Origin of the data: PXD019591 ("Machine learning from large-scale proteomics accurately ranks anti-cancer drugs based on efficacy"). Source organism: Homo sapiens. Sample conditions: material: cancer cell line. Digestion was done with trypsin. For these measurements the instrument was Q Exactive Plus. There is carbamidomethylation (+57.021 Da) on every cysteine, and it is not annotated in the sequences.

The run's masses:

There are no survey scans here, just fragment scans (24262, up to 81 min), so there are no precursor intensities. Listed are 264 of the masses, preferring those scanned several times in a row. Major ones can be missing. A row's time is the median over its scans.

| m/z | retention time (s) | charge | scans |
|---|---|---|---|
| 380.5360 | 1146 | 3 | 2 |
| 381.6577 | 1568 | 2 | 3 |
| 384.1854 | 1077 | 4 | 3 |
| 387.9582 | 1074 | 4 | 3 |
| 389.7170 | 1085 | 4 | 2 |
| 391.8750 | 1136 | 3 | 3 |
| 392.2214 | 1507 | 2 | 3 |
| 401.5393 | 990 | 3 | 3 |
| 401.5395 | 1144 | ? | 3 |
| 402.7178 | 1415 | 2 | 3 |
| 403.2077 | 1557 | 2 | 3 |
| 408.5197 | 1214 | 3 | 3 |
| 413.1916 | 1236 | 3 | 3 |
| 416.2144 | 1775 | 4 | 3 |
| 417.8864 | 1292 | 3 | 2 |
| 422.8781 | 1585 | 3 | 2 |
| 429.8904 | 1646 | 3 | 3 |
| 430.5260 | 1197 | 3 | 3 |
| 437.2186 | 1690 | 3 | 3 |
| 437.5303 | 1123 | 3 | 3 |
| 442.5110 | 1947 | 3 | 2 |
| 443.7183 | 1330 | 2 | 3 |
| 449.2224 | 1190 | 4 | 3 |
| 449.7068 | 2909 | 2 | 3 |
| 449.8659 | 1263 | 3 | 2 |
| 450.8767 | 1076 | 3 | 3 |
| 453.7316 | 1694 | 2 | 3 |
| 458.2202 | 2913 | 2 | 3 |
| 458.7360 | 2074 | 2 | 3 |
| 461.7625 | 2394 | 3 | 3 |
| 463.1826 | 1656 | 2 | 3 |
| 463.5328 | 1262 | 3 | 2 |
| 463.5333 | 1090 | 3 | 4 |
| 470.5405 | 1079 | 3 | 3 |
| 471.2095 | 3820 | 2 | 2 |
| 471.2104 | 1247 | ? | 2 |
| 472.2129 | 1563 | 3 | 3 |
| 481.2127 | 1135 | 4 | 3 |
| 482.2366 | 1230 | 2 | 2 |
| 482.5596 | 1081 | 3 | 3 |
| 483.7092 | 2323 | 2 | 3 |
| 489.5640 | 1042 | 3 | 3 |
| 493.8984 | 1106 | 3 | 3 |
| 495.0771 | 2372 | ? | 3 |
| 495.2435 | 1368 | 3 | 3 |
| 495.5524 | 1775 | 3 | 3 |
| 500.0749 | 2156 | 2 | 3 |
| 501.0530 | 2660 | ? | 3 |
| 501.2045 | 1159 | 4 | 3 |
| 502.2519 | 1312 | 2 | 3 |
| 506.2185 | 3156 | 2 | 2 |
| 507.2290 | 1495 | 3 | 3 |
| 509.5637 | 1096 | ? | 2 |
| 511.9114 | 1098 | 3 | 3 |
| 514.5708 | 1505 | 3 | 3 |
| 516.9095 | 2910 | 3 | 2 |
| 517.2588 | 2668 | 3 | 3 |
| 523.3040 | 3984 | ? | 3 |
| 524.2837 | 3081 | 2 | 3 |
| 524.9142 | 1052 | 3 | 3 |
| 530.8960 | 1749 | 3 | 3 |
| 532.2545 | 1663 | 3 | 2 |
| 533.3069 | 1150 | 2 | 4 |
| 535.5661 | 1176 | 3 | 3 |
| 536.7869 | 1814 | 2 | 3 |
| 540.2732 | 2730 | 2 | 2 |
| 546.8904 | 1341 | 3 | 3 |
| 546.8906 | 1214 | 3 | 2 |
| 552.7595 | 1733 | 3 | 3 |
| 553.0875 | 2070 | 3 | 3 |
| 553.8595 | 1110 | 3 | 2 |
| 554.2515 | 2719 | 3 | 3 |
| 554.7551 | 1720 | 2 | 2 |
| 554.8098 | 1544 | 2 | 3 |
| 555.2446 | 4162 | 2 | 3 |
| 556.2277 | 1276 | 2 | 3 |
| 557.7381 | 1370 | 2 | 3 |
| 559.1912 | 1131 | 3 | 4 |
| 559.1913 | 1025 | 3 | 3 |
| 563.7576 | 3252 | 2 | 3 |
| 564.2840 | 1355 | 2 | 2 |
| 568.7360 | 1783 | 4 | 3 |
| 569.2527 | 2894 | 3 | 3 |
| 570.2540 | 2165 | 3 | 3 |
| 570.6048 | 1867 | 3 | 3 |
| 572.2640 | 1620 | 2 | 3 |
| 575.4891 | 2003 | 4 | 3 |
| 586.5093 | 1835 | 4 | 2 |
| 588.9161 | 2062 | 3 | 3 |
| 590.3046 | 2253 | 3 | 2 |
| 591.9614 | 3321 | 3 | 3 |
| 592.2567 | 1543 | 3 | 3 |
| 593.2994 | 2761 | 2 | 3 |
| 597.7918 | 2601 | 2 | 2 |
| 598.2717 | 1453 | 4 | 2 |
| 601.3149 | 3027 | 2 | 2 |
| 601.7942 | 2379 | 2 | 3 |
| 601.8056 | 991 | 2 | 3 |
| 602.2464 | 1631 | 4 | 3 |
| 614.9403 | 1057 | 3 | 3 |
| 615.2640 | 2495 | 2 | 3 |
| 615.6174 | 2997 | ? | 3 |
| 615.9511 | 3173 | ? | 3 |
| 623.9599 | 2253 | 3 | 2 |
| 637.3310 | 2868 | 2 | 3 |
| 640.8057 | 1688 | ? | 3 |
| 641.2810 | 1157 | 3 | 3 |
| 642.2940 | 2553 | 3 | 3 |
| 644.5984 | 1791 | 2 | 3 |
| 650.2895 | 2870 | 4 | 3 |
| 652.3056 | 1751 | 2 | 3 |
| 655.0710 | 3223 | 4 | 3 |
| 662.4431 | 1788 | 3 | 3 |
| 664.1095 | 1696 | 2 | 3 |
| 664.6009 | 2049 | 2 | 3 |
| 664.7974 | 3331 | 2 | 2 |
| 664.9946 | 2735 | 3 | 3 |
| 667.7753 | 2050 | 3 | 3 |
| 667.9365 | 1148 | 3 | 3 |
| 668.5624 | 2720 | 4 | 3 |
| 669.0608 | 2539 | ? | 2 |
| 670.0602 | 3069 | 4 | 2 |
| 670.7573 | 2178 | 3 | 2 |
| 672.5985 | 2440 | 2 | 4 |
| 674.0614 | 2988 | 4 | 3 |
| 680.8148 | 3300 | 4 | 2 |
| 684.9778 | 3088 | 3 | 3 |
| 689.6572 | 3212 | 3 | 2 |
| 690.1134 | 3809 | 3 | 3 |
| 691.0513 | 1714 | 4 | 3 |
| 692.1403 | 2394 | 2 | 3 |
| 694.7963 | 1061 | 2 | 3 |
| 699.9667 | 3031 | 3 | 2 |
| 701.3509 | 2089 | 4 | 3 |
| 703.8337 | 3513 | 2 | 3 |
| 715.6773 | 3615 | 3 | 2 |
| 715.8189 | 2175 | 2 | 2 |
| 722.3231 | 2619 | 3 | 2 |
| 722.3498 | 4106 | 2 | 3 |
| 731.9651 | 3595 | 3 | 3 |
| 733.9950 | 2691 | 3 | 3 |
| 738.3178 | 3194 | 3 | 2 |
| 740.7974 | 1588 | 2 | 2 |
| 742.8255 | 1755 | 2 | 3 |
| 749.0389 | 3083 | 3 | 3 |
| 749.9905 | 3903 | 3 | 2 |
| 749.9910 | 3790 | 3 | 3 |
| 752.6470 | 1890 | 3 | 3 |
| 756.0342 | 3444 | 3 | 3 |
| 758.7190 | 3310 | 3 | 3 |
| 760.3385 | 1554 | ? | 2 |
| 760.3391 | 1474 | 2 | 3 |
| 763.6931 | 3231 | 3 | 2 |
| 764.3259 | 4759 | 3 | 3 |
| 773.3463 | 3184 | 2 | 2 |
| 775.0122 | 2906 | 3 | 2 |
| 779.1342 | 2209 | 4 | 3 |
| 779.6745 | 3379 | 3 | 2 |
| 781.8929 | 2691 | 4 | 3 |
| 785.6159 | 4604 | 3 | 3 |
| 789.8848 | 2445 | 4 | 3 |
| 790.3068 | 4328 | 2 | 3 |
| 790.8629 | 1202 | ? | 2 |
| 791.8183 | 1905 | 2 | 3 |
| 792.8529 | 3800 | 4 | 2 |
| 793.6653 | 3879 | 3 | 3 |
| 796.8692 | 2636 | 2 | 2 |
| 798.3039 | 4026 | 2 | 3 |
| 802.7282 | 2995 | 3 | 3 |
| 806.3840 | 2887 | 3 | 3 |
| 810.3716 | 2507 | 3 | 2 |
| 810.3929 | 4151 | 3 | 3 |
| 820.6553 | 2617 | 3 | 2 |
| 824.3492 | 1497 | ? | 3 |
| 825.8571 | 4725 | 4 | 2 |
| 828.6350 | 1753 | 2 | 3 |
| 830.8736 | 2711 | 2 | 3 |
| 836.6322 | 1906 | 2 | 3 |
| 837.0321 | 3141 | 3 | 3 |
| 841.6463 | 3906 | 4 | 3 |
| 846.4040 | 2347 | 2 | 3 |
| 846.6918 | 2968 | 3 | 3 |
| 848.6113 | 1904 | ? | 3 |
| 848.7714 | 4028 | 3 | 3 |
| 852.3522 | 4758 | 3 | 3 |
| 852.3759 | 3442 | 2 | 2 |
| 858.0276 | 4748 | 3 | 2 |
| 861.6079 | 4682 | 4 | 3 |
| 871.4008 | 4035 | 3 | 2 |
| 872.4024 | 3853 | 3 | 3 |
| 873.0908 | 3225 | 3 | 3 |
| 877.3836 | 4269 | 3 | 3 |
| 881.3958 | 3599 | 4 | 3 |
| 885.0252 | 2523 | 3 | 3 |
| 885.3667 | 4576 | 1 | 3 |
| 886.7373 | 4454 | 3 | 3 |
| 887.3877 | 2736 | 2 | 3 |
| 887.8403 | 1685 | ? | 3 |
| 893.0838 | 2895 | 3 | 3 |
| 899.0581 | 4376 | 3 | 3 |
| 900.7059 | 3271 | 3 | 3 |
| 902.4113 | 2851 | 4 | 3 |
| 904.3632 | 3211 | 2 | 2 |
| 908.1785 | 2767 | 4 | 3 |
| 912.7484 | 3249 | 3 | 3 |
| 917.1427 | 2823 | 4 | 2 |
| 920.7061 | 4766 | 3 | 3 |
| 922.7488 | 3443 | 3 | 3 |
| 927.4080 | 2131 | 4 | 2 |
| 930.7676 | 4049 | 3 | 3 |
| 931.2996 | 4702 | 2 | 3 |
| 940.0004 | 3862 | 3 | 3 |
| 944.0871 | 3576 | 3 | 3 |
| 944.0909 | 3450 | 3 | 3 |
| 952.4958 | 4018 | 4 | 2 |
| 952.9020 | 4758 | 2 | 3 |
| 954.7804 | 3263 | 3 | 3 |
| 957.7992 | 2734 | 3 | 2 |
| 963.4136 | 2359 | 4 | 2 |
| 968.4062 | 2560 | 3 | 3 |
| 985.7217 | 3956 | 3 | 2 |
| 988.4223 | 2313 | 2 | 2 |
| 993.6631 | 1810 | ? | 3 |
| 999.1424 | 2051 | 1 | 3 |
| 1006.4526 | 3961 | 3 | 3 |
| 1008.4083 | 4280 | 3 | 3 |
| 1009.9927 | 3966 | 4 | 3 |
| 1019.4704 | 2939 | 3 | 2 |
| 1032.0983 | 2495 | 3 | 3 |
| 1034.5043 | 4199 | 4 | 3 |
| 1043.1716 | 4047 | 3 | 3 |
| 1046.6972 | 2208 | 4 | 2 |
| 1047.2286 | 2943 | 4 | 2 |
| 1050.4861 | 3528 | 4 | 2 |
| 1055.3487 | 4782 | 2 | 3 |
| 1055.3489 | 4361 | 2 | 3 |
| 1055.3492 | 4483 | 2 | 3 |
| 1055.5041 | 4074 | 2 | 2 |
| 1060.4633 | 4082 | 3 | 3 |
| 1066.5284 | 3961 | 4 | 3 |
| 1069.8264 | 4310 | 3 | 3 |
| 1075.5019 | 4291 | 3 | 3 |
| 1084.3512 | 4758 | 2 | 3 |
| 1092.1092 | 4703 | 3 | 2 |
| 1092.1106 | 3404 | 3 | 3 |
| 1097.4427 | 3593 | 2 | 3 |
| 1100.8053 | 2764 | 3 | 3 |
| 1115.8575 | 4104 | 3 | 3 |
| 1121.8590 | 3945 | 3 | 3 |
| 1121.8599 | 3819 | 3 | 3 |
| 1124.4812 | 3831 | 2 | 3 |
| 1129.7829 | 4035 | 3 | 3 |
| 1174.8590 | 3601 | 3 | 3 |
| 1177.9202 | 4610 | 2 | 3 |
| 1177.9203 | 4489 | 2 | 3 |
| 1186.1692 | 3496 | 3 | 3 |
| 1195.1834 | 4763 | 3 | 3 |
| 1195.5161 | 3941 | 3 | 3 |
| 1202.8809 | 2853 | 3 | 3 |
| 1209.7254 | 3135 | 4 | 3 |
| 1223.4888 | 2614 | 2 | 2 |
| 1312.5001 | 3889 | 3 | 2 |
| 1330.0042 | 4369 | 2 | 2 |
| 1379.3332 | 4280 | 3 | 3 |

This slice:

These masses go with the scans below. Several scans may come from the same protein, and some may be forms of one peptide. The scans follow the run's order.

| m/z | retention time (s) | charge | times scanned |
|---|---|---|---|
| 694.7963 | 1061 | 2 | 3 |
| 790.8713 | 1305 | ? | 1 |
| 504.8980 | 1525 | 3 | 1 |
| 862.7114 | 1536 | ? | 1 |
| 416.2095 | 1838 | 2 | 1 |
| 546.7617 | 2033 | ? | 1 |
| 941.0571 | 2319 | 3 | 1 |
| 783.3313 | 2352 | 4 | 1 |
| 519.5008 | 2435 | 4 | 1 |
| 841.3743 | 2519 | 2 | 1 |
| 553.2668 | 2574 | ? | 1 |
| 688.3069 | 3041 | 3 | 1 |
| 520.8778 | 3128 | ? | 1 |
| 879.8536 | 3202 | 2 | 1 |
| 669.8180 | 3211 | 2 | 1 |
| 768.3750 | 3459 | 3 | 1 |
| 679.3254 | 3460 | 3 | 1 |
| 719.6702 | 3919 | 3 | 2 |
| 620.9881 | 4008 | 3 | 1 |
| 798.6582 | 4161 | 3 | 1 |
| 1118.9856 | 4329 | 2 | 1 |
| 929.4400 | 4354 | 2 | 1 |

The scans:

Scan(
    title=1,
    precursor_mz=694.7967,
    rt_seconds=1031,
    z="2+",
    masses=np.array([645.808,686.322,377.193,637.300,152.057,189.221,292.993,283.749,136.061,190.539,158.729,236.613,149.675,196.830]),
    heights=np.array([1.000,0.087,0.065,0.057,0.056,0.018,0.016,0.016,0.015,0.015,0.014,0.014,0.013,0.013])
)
First choice: YGRPPDSHHS[+79.9663]R
Certainty: 35%
Alternative assignments: YGRPPDS[+79.9663]HHSR (25%)
The peaks do not settle the modification site.
Fragment matches, assuming the first: 377.193 (b3), 686.322 (b6), 645.808 (p-H3PO4++)

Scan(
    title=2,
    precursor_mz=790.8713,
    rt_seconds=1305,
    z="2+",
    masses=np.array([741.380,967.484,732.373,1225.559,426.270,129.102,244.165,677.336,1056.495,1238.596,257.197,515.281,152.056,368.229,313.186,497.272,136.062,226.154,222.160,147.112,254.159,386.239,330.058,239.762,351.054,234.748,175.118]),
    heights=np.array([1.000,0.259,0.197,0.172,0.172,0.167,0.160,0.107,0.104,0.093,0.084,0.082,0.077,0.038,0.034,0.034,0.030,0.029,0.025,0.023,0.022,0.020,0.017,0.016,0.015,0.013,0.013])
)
First choice: KKEEPSQNDIS[+79.9663]PK at M+1
Certainty: 90%
Fragment matches: 147.112 (y1), 244.165 (y2), 257.197 (b2), 386.239 (b3), 515.281 (b4), 1056.495 (b9), 129.102 (y1-H2O), 226.154 (y2-H2O), 313.186 (y3-H3PO4), 426.270 (y4-H3PO4), 967.484 (y9-H3PO4), 1225.559 (y11-H3PO4), 677.336 (y12-H3PO4++), 368.229 (b3-H2O), 497.272 (b4-H2O), 1238.596 (b11-H3PO4), 741.380 (p-H3PO4++)

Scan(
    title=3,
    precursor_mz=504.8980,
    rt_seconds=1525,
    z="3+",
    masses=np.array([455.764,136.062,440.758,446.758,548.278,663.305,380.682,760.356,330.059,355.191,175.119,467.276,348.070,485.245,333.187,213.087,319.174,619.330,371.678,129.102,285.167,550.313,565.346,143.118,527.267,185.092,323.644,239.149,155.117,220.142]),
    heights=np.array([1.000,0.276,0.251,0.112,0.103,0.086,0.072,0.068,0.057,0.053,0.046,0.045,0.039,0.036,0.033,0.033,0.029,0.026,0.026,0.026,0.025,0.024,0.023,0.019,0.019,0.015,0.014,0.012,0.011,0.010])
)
First choice: RQSLTS[+79.9663]PDSQSAR
Certainty: 50%
Alternative assignments: RQS[+79.9663]LTSPDSQSAR (40%); RQSLT[+79.9663]SPDSQSAR (10%)
The peaks do not settle the modification site.
Fragment matches, assuming the first: 175.119 (y1), 333.187 (y3), 548.278 (y5), 663.305 (y6), 760.356 (y7), 380.682 (y7++), 285.167 (b2), 323.644 (y6-NH3++), 371.678 (y7-H2O++), 467.276 (b4-H2O)

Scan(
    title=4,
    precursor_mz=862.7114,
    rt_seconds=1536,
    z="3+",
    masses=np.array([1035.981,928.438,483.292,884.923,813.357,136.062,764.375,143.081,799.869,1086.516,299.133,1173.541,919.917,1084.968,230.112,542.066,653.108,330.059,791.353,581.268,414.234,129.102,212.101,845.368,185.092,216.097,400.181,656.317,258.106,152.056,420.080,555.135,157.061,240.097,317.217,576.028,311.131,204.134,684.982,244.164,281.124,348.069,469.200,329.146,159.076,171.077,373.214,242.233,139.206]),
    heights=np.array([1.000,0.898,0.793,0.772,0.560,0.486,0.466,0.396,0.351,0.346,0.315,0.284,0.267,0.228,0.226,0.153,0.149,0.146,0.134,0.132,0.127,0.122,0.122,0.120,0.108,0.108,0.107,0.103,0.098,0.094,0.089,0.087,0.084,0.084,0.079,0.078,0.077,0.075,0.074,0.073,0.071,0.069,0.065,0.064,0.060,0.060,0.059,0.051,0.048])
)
First choice: AASSTSQSGLSNSSHNCSNKPS[+79.9663]IGK
Certainty: 90%
Fragment matches: 204.134 (y2), 317.217 (y3), 581.268 (y5), 1084.968 (y20++), 143.081 (b2), 230.112 (b3), 129.102 (y1-H2O), 483.292 (y5-H3PO4), 799.869 (y15-H3PO4++), 884.923 (y17-H3PO4++), 928.438 (y18-H3PO4++), 1035.981 (y20-H3PO4++), 1173.541 (y23-H3PO4++), 212.101 (b3-H2O), 299.133 (b4-H2O), 400.181 (b5-H2O), 159.076 (int AS), 216.097 (int SQ)

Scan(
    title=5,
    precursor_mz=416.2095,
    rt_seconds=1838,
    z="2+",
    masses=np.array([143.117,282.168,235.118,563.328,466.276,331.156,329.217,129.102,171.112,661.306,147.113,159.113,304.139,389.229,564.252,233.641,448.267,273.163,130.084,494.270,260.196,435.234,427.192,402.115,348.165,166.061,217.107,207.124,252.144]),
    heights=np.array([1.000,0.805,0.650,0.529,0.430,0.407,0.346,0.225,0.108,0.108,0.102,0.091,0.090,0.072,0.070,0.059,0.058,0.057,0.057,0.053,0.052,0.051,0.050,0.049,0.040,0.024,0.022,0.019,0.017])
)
First choice: GLPHS[+79.9663]IK
Certainty: 99%
Fragment matches: 147.113 (y1), 260.196 (y2), 427.192 (y3), 564.252 (y4), 661.306 (y5), 331.156 (y5++), 171.112 (b2), 129.102 (y1-H2O), 130.084 (y1-NH3), 329.217 (y3-H3PO4), 466.276 (y4-H3PO4), 233.641 (y4-H3PO4++), 563.328 (y5-H3PO4), 282.168 (y5-H3PO4++), 143.117 (a2), 207.124 (int PH-CO), 235.118 (int PH), 402.115 (int PHS[+79.9663])

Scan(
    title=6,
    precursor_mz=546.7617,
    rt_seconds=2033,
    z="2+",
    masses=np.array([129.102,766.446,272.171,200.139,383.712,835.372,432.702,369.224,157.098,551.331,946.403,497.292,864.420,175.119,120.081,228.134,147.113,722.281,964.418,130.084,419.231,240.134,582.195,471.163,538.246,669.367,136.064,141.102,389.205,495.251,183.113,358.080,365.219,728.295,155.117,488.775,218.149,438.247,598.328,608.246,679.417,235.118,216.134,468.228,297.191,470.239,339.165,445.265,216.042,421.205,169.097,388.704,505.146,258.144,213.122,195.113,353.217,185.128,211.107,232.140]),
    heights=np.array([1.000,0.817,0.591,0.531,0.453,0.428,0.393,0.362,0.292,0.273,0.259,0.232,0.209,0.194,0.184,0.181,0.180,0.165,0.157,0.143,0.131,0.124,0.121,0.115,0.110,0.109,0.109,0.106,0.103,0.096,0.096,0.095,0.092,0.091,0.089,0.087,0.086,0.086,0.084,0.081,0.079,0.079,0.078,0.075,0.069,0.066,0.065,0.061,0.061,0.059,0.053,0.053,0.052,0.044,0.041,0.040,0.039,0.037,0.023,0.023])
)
First choice: KELNY[+79.9663]FAK
Certainty: 99%
Fragment matches: 147.113 (y1), 218.149 (y2), 365.219 (y3), 608.246 (y4), 835.372 (y6), 964.418 (y7), 258.144 (b2), 728.295 (b5), 946.403 (b7), 129.102 (y1-H2O), 130.084 (y1-NH3), 200.139 (y2-H2O), 240.134 (b2-H2O), 353.217 (b3-H2O), 538.246 (p-NH3++), 471.163 (int LNY[+79.9663]), 505.146 (int NY[+79.9663]F), 120.081 (imm F), 216.042 (imm Y(ph))

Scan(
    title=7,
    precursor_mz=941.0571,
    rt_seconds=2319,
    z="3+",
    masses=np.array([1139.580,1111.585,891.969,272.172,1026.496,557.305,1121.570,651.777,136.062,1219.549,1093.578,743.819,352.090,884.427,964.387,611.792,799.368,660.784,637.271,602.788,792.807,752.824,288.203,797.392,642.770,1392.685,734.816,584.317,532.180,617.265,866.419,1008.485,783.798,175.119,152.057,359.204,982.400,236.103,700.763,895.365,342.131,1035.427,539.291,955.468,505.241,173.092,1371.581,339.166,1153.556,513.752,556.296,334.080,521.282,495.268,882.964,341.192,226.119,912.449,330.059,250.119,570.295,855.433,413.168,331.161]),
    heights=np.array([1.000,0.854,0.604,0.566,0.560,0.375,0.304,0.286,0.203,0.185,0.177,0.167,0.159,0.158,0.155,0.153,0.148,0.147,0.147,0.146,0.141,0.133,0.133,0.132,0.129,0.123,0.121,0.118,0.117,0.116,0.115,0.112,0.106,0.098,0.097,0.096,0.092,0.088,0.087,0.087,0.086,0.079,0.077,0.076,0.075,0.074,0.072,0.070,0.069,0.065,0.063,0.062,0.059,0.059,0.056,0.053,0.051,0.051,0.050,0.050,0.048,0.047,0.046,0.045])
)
First choice: ATASPRPSSGNIPSS[+79.9663]PT[+79.9663]ASGGGS[+79.9663]PTSPR
Certainty: 45%
Alternative assignments: ATASPRPSSGNIPS[+79.9663]S[+79.9663]PTASGGGS[+79.9663]PTSPR (20%); ATASPRPSSGNIPS[+79.9663]SPT[+79.9663]ASGGGS[+79.9663]PTSPR (20%)
The peaks do not settle the modification site.
Fragment matches, assuming the first: 175.119 (y1), 272.172 (y2), 359.204 (y3), 557.305 (y5), 895.365 (y9), 982.400 (y10), 173.092 (b2), 331.161 (b4), 584.317 (b6), 855.433 (b9), 912.449 (b10), 1026.496 (b11), 513.752 (b11++), 1139.580 (b12), 570.295 (b12++), 341.192 (y3-H2O), 539.291 (y5-H2O), 797.392 (y9-H3PO4), 884.427 (y10-H3PO4), 964.387 (y10-H2O), 955.468 (y11-H3PO4), 1035.427 (y11-H2O), 617.265 (y13-H3PO4++), 700.763 (y14-H3PO4++), 792.807 (y16-H3PO4++), 226.119 (b3-H2O), 1008.485 (b11-H2O), 505.241 (b11-NH3++), 1121.570 (b12-H2O), 1392.685 (b15-H3PO4), 1111.585 (a12), 334.080 (int PSS[+79.9663]-H2O), 352.090 (int PSS[+79.9663])

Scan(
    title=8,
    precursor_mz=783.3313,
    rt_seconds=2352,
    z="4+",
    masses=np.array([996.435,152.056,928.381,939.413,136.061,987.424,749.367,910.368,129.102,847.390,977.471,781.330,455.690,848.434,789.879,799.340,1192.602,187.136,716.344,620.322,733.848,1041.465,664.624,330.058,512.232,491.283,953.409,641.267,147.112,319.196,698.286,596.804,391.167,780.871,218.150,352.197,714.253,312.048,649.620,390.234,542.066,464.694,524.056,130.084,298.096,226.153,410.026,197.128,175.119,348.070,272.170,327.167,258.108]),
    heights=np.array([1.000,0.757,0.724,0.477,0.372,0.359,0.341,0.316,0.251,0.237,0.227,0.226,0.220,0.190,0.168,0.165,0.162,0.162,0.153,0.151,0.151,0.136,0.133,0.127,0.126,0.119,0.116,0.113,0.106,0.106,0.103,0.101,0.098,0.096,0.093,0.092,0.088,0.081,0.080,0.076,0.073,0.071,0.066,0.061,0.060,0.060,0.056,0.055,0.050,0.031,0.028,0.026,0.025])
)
First choice: TLHCEGTEINS[+79.9663]DDEQESKEVEETATAK
Certainty: 98%
Fragment matches: 147.112 (y1), 218.150 (y2), 319.196 (y3), 390.234 (y4), 491.283 (y5), 620.322 (y6), 749.367 (y7), 848.434 (y8), 977.471 (y9), 1192.602 (y11), 596.804 (y11++), 789.879 (y14++), 847.390 (y15++), 352.197 (b3), 512.232 (b4), 641.267 (b5), 698.286 (b6), 799.340 (b7), 928.381 (b8), 464.694 (b8++), 1041.465 (b9), 129.102 (y1-H2O), 130.084 (y1-NH3), 716.344 (y13-H2O++), 780.871 (y14-H2O++), 939.413 (y17-H3PO4++), 996.435 (y18-H3PO4++), 197.128 (b2-H2O), 781.330 (b7-H2O), 391.167 (b7-H2O++), 910.368 (b8-H2O), 455.690 (b8-H2O++), 258.108 (int EQ), 298.096 (int HC)

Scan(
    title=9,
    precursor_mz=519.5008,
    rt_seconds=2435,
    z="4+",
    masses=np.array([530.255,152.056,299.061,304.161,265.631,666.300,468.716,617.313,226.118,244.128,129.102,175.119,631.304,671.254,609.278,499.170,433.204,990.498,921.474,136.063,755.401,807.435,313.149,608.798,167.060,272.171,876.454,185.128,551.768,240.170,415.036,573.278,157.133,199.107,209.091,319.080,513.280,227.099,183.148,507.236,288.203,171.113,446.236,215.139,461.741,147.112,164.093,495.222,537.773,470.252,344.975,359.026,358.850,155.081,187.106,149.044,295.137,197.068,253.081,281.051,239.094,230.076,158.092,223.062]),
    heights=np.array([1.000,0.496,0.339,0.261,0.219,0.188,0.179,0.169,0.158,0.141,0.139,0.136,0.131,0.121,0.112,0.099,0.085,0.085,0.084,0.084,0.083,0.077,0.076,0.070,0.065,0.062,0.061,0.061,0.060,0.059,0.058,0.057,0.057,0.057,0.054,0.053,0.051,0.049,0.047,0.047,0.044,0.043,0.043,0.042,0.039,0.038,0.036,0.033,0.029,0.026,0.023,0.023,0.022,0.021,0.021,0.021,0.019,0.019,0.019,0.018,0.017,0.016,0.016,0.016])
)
First choice: DKS[+79.9663]PVREPIDNLTPEER
Certainty: 99%
Fragment matches: 175.119 (y1), 304.161 (y2), 433.204 (y3), 530.255 (y4), 265.631 (y4++), 631.304 (y5), 244.128 (b2), 495.222 (b8++), 551.768 (b9++), 609.278 (b10++), 666.300 (b11++), 158.092 (y1-NH3), 226.118 (b2-H2O), 227.099 (b2-NH3), 313.149 (b3-H3PO4), 446.236 (b8-H3PO4++), 617.313 (b11-H3PO4++), 171.113 (int TP-CO), 199.107 (int TP), 215.139 (int LT), 230.076 (int DN)

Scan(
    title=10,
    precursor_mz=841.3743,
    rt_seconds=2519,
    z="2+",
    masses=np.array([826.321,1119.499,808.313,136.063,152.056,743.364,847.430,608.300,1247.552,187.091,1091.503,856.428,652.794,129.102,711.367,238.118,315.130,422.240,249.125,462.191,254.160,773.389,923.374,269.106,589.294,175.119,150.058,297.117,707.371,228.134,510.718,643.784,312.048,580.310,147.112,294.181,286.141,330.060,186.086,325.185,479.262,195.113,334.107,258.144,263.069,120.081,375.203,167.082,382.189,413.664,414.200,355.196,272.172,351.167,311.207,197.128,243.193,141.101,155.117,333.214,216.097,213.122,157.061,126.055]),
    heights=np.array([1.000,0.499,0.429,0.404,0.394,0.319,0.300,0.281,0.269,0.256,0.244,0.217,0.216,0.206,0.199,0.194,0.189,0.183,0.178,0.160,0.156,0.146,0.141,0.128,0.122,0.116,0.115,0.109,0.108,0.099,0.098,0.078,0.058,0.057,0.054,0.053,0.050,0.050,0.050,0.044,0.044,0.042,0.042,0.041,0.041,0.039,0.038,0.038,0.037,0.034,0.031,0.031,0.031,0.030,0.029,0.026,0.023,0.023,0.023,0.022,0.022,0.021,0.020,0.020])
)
First choice: RPQY[+79.9663]SNPPVQGEVM
Certainty: 99%
Fragment matches: 150.058 (y1), 249.125 (y2), 856.428 (y8), 254.160 (b2), 826.321 (b6), 923.374 (b7), 462.191 (b7++), 510.718 (b8++), 1119.499 (b9), 1247.552 (b10), 652.794 (b11++), 808.313 (b6-H2O), 643.784 (b11-H2O++), 1091.503 (a9), 186.086 (int QG), 195.113 (int PP), 197.128 (int PV), 228.134 (int VQ), 286.141 (int GEV), 294.181 (int PPV), 297.117 (int QGE-H2O), 315.130 (int QGE), 325.185 (int PVQ), 414.200 (int VQGE), 422.240 (int PPVQ), 479.262 (int PPVQG), 608.300 (int PPVQGE)

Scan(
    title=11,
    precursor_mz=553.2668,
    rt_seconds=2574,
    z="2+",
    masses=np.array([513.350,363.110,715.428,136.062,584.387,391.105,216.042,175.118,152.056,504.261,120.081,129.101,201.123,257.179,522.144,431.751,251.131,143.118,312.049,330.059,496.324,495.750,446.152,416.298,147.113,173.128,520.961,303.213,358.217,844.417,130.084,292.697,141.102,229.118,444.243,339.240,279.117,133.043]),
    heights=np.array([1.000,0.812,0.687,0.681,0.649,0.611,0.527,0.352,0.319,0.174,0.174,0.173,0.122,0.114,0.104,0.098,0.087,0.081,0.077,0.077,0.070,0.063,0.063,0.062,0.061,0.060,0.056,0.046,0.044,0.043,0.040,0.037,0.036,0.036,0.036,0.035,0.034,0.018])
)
First choice: Y[+79.9663]FMAPLKR
Certainty: 99%
Fragment matches: 175.118 (y1), 303.213 (y2), 416.298 (y3), 513.350 (y4), 257.179 (y4++), 584.387 (y5), 292.697 (y5++), 715.428 (y6), 358.217 (y6++), 431.751 (y7++), 391.105 (b2), 522.144 (b3), 496.324 (y4-NH3), 216.042 (a1), 363.110 (a2), 279.117 (int FM), 339.240 (int PLK), 120.081 (imm F)

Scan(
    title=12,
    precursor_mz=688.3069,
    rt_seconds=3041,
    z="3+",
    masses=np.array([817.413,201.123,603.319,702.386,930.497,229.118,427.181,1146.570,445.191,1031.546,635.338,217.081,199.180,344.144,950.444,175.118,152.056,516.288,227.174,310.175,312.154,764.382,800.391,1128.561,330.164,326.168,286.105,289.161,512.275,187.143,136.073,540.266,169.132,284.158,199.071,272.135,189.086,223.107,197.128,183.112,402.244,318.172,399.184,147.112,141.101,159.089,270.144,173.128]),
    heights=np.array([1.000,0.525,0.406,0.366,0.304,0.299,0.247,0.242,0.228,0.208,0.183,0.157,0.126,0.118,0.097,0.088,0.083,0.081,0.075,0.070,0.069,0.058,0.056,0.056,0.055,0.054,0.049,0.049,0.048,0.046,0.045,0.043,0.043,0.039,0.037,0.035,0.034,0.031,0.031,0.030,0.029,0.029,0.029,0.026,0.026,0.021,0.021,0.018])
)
First choice: LLESSLSSS[+79.9663]EGEEPVEYK
Certainty: 20%
Alternative assignments: LLESS[+79.9663]LSSSEGEEPVEYK (20%); LLESSLS[+79.9663]SSEGEEPVEYK (20%); LLES[+79.9663]SLSSSEGEEPVEYK (15%)
The peaks do not settle the modification site.
Fragment matches, assuming the first: 147.112 (y1), 310.175 (y2), 635.338 (y5), 318.172 (y5++), 764.382 (y6), 950.444 (y8), 227.174 (b2), 512.275 (b5-H2O), 199.180 (a2), 136.073 (imm Y)

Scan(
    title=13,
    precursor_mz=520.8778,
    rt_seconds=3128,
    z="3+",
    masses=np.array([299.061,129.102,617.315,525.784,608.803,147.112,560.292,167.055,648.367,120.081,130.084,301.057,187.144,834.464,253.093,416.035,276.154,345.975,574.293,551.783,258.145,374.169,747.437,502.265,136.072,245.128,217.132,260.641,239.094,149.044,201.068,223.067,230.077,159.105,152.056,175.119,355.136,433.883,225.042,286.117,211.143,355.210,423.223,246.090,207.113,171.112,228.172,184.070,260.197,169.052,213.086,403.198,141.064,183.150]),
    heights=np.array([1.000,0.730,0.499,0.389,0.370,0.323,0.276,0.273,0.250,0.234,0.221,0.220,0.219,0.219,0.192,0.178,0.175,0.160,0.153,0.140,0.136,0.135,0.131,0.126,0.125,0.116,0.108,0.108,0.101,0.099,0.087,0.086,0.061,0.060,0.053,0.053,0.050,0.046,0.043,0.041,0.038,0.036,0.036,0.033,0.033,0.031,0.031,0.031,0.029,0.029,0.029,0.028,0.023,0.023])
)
First choice: MNS[+79.9663]S[+79.9663]FSVKPFEK
Certainty: 98%
Fragment matches: 147.112 (y1), 276.154 (y2), 423.223 (y3), 260.641 (y4++), 648.367 (y5), 747.437 (y6), 834.464 (y7), 246.090 (b2), 129.102 (y1-H2O), 130.084 (y1-NH3), 258.145 (y2-H2O), 502.265 (y4-H2O), 525.784 (y9-H3PO4++), 374.169 (int PFE), 120.081 (imm F)

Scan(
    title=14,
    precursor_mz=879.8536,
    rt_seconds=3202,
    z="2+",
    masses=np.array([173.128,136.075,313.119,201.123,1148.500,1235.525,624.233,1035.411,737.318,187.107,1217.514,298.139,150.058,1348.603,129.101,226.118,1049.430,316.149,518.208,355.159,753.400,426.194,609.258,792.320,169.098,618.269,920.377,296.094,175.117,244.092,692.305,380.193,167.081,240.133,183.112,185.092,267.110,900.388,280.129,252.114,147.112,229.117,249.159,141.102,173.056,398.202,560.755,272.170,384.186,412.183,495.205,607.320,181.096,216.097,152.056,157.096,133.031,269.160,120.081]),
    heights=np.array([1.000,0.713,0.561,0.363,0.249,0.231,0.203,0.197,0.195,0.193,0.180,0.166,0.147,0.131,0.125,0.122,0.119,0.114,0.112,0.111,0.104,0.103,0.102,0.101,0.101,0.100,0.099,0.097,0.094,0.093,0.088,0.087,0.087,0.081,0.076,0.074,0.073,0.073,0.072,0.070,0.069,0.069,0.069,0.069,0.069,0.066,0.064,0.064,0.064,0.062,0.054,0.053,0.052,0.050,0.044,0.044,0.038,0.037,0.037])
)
First choice: SLDGAS[+79.9663]VNENHEIYM
Certainty: 95%
Fragment matches: 150.058 (y1), 313.119 (y2), 692.305 (y5), 1049.430 (y8), 1148.500 (y9), 201.123 (b2), 316.149 (b3), 1217.514 (y10-H3PO4), 183.112 (b2-H2O), 298.139 (b3-H2O), 355.159 (b4-H2O), 426.194 (b5-H2O), 1235.525 (b12-H3PO4), 618.269 (b12-H3PO4++), 1348.603 (b13-H3PO4), 173.128 (a2), 173.056 (int DG), 216.097 (int NE-CO), 229.117 (int LD), 244.092 (int NE), 267.110 (int HE), 380.193 (int HEI), 136.075 (imm Y)

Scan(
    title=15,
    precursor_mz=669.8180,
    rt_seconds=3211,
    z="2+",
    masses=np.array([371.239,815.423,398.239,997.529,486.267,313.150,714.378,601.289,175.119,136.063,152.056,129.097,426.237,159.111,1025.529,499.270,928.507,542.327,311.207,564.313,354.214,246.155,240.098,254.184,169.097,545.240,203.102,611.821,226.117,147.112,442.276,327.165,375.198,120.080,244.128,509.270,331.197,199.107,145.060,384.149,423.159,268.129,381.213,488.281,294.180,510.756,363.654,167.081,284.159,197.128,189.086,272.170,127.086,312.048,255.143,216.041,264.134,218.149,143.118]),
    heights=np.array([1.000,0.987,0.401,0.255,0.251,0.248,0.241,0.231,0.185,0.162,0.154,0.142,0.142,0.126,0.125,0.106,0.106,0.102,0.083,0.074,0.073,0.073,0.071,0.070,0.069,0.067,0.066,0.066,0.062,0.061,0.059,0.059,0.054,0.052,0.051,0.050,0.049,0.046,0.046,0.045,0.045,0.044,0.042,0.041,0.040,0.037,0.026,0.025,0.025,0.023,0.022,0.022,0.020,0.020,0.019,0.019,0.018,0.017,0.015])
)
First choice: SGVS[+79.9663]ITIDDPVR
Certainty: 99%
Fragment matches: 175.119 (y1), 371.239 (y3), 486.267 (y4), 601.289 (y5), 714.378 (y6), 815.423 (y7), 928.507 (y8), 145.060 (b2), 244.128 (b3), 354.214 (y3-NH3), 997.529 (y9-H3PO4), 499.270 (y9-H3PO4++), 226.117 (b3-H2O), 313.150 (b4-H3PO4), 426.237 (b5-H3PO4), 197.128 (int PV)

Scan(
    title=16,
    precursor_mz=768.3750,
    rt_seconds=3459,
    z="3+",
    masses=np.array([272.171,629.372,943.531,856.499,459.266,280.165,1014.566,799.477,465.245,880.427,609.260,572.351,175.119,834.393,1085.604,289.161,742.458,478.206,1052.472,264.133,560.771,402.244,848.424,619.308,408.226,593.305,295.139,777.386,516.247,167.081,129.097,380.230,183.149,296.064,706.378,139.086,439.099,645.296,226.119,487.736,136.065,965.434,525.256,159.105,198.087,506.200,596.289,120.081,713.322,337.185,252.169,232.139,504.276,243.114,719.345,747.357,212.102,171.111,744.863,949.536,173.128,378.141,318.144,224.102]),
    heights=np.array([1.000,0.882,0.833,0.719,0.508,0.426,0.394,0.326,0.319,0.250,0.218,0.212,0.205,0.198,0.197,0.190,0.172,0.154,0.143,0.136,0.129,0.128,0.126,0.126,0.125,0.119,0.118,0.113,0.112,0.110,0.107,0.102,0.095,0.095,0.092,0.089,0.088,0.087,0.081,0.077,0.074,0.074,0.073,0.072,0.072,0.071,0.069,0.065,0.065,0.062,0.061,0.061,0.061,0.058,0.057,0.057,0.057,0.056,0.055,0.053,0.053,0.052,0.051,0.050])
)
First choice: GAS[+79.9663]PLGPGSAAGSGAAASGGLGLGLGGR
Certainty: 98%
Fragment matches: 175.119 (y1), 232.139 (y2), 289.161 (y3), 402.244 (y4), 459.266 (y5), 572.351 (y6), 629.372 (y7), 742.458 (y8), 799.477 (y9), 856.499 (y10), 943.531 (y11), 1014.566 (y12), 1085.604 (y13), 296.064 (b3), 506.200 (b5), 198.087 (b3-H3PO4), 295.139 (b4-H3PO4), 408.226 (b5-H3PO4), 465.245 (b6-H3PO4), 777.386 (b10-H3PO4), 848.424 (b11-H3PO4), 478.206 (a5), 171.111 (int LG), 212.102 (int GPG), 378.141 (int S[+79.9663]PL)

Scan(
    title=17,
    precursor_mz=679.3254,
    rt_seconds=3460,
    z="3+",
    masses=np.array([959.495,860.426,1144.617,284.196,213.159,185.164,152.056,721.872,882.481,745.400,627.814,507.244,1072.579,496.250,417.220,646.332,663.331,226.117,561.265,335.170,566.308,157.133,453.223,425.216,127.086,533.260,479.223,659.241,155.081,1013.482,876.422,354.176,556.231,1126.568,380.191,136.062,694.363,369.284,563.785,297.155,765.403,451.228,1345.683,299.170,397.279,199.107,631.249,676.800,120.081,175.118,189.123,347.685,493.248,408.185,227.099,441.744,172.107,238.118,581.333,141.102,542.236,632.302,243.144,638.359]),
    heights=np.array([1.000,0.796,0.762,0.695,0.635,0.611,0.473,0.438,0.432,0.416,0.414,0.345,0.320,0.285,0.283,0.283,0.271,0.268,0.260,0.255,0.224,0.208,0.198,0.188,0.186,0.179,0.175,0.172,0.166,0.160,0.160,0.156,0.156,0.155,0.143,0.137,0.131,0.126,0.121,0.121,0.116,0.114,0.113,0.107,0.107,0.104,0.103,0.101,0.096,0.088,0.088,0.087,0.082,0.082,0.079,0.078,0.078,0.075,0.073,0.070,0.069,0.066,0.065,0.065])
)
First choice: GPQAAAPPAS[+79.9663]PEPFAHIQAV
Certainty: 90%
Fragment matches: 189.123 (y2), 638.359 (y6), 882.481 (y8), 441.744 (y8++), 155.081 (b2), 354.176 (b4), 425.216 (b5), 496.250 (b6), 299.170 (y3-H2O), 1345.683 (y13-H3PO4), 721.872 (y14-H3PO4++), 408.185 (b5-NH3), 479.223 (b6-NH3), 127.086 (a2), 120.081 (imm F)

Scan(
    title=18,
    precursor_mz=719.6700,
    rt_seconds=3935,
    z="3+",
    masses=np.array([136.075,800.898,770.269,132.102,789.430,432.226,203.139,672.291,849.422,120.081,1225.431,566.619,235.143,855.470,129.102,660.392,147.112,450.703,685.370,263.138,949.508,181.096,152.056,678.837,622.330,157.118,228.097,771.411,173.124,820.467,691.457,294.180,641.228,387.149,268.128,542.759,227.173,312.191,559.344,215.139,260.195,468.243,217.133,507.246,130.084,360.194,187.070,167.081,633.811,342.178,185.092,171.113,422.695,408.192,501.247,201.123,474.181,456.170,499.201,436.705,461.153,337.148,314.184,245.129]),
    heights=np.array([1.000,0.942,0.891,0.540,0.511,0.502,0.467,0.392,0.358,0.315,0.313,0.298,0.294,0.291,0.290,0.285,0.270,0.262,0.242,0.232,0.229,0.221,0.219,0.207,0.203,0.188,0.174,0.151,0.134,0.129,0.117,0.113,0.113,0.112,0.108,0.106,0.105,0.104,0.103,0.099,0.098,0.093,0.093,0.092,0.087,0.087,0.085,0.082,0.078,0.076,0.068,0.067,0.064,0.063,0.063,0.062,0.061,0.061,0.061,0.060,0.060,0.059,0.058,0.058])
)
First choice: KGSSS[+79.9663]NEPSSDSLSSPTLLAL
Certainty: 40%
Alternative assignments: KGSS[+79.9663]SNEPSSDSLSSPTLLAL (25%); KGS[+79.9663]SSNEPSSDSLSSPTLLAL (25%)
The peaks do not settle the modification site.
Fragment matches, assuming the first: 132.102 (y1), 203.139 (y2), 641.228 (b6), 770.269 (b7), 342.178 (b4-H2O), 672.291 (b7-H3PO4), 1225.431 (b12-H2O), 294.180 (int PTL-H2O), 312.191 (int PTL), 387.149 (int PSSD), 474.181 (int PSSDS)

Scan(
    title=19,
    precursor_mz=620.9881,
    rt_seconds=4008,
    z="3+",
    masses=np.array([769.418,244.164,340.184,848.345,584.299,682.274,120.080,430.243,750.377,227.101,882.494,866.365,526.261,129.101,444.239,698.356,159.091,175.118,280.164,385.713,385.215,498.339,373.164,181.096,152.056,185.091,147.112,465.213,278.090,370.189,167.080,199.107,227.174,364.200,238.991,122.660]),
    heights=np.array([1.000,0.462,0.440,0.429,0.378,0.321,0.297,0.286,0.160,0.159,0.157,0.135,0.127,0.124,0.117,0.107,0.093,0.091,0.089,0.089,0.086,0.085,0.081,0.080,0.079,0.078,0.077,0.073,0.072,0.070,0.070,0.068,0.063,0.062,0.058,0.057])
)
First choice: KSGS[+79.9663]ELPSILPEIWPK
Certainty: 50%
Alternative assignments: KS[+79.9663]GSELPSILPEIWPK (40%)
The peaks do not settle the modification site.
Fragment matches, assuming the first: 147.112 (y1), 244.164 (y2), 430.243 (y3), 769.418 (y6), 385.215 (y6++), 882.494 (y7), 682.274 (b6), 866.365 (b8), 129.101 (y1-H2O), 199.107 (b2-NH3), 584.299 (b6-H3PO4), 848.345 (b8-H2O), 167.080 (int PS-H2O), 185.091 (int PS), 227.101 (int PE), 227.174 (int IL), 340.184 (int ELP), 526.261 (int PEIW), 159.091 (imm W)

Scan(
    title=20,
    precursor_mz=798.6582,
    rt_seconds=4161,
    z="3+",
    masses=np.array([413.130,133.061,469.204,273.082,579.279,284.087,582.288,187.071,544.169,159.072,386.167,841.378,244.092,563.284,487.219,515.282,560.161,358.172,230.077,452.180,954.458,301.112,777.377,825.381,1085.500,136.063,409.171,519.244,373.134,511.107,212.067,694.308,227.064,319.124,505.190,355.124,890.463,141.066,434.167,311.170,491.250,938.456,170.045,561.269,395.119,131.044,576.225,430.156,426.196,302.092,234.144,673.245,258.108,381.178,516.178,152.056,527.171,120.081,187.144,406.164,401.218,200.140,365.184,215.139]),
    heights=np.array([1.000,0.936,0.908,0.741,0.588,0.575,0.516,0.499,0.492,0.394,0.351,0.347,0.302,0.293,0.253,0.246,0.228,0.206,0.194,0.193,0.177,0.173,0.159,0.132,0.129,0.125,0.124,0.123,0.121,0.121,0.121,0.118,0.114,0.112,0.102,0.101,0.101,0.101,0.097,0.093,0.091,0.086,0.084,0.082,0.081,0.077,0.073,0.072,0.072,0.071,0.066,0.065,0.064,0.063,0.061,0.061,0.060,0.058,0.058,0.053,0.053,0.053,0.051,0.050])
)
First choice: [+43.0058]-DNLTLWTSENQGDEGDAGEGEN
Certainty: 40%
Fragment matches: 133.061 (y1), 319.124 (y3), 505.190 (y5), 576.225 (y6), 273.082 (b2), 386.167 (b3), 487.219 (b4), 244.092 (y2-H2O), 301.112 (y3-H2O), 430.156 (y4-H2O), 673.245 (y7-H2O), 469.204 (b4-H2O), 582.288 (b5-H2O), 131.044 (a1), 358.172 (a3), 258.108 (int AGE), 373.134 (int EGDA), 401.218 (int TLW)

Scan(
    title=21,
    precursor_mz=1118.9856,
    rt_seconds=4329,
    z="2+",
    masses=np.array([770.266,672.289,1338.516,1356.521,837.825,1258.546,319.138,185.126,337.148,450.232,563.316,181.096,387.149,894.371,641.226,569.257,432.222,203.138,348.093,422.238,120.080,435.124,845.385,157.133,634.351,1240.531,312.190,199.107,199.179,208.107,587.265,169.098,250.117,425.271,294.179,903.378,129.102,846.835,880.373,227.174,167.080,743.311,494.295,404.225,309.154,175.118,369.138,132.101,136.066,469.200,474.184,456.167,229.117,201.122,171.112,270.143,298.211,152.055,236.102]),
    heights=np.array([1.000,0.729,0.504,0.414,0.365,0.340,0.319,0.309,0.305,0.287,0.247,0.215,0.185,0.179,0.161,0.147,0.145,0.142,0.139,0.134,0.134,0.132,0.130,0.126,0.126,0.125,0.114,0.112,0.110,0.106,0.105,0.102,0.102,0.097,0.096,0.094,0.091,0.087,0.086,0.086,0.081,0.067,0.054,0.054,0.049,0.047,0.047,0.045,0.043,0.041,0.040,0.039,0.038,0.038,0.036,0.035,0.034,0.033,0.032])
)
First choice: KGS[+79.9663]SSNEPSSDSLSS[+79.9663]PTLLAL
Certainty: 35%
Alternative assignments: KGSS[+79.9663]SNEPSSDSLSS[+79.9663]PTLLAL (30%); KGSSS[+79.9663]NEPSSDSLSS[+79.9663]PTLLAL (20%)
The peaks do not settle the modification site.
Fragment matches, assuming the first: 132.101 (y1), 203.138 (y2), 641.226 (b6), 770.266 (b7), 1356.521 (b13), 185.126 (y2-H2O), 298.211 (y3-H2O), 169.098 (b2-NH3), 672.289 (b7-H3PO4), 1258.546 (b13-H3PO4), 1338.516 (b13-H2O), 294.179 (int PTL-H2O), 312.190 (int PTL), 387.149 (int PSSD), 425.271 (int PTLL), 474.184 (int PSSDS), 587.265 (int PSSDSL)

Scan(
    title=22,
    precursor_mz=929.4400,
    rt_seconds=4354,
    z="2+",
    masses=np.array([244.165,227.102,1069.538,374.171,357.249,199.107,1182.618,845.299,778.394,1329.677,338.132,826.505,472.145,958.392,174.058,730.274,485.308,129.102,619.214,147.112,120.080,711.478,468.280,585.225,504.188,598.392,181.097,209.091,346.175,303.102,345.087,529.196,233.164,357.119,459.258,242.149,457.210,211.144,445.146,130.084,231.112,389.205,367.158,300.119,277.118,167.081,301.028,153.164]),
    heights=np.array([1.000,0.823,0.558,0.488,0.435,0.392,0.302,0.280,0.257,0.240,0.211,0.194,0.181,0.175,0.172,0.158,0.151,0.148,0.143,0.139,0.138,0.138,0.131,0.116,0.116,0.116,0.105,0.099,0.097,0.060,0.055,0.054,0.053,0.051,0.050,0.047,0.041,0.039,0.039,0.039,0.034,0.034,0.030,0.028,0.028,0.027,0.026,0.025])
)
First choice: [+42.0106]-MEPEFLY[+79.9663]DLLQLPK
Certainty: 99%
Fragment matches: 147.112 (y1), 244.165 (y2), 357.249 (y3), 485.308 (y4), 598.392 (y5), 711.478 (y6), 826.505 (y7), 1069.538 (y8), 1182.618 (y9), 1329.677 (y10), 778.394 (y12++), 174.058 (b1), 303.102 (b2), 529.196 (b4), 129.102 (y1-H2O), 130.084 (y1-NH3), 468.280 (y4-NH3), 199.107 (int EP-CO), 209.091 (int EP-H2O), 211.144 (int LP), 227.102 (int EP), 242.149 (int LQ), 277.118 (int EF), 357.119 (int LY[+79.9663]), 374.171 (int PEF), 472.145 (int LY[+79.9663]D), 504.188 (int FLY[+79.9663]), 619.214 (int FLY[+79.9663]D), 120.080 (imm F)

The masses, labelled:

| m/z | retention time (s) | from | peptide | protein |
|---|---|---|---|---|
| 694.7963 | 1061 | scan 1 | YGRPPDSHHS[+79.9663]R (only a guess) | SRSF2, if the peptide is right |
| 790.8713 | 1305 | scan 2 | KKEEPSQNDIS[+79.9663]PK at M+1 | DDX21 |
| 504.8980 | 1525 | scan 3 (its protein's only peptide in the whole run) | RQSLTS[+79.9663]PDSQSAR (site uncertain) | HERC1 (rests on one peptide) |
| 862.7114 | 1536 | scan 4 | AASSTSQSGLSNSSHNCSNKPS[+79.9663]IGK | HYCC1 |
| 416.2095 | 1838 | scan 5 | GLPHS[+79.9663]IK | RBM39 |
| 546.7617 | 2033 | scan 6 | KELNY[+79.9663]FAK | PGK1 |
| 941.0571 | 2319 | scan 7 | ATASPRPSSGNIPSS[+79.9663]PT[+79.9663]ASGGGS[+79.9663]PTSPR (site uncertain) | BIN2 |
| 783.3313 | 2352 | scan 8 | TLHCEGTEINS[+79.9663]DDEQESKEVEETATAK | NCAPG |
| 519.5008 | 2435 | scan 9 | DKS[+79.9663]PVREPIDNLTPEER | RBM39 |
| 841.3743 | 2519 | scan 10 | RPQY[+79.9663]SNPPVQGEVM | YBX1 |
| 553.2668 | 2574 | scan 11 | Y[+79.9663]FMAPLKR | VAV3 |
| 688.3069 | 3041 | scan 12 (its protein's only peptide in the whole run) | LLESSLSSS[+79.9663]EGEEPVEYK (only a guess) | ITGA5, if the peptide is right (rests on one peptide) |
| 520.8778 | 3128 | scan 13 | MNS[+79.9663]S[+79.9663]FSVKPFEK | DENND4A |
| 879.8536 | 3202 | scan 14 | SLDGAS[+79.9663]VNENHEIYM | EPB41L3 (or a close relative) |
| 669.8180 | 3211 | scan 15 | SGVS[+79.9663]ITIDDPVR | ACIN1 |
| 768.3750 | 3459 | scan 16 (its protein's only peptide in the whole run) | GAS[+79.9663]PLGPGSAAGSGAAASGGLGLGLGGR | MSANTD2 (rests on one peptide) |
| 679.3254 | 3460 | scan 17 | GPQAAAPPAS[+79.9663]PEPFAHIQAV | TRAPPC12 |
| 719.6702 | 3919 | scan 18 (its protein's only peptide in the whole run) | KGSSS[+79.9663]NEPSSDSLSSPTLLAL (site uncertain) | FOS (rests on one peptide) |
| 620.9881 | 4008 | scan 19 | KSGS[+79.9663]ELPSILPEIWPK (site uncertain) | CDCA5 |
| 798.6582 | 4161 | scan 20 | [+43.0058]-DNLTLWTSENQGDEGDAGEGEN (only a guess) | YWHAB, if the peptide is right |
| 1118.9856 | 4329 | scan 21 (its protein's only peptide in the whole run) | KGS[+79.9663]SSNEPSSDSLSS[+79.9663]PTLLAL (site uncertain) | FOS (rests on one peptide) |
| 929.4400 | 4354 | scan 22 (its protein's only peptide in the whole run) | [+42.0106]-MEPEFLY[+79.9663]DLLQLPK | PARVG (rests on one peptide) |

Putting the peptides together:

- Scans 5 and 9: 2 peptides of RNA-binding protein 39 (RBM39, Q14498). These scans cover residues 113-119 and 134-150 of its 530 residues.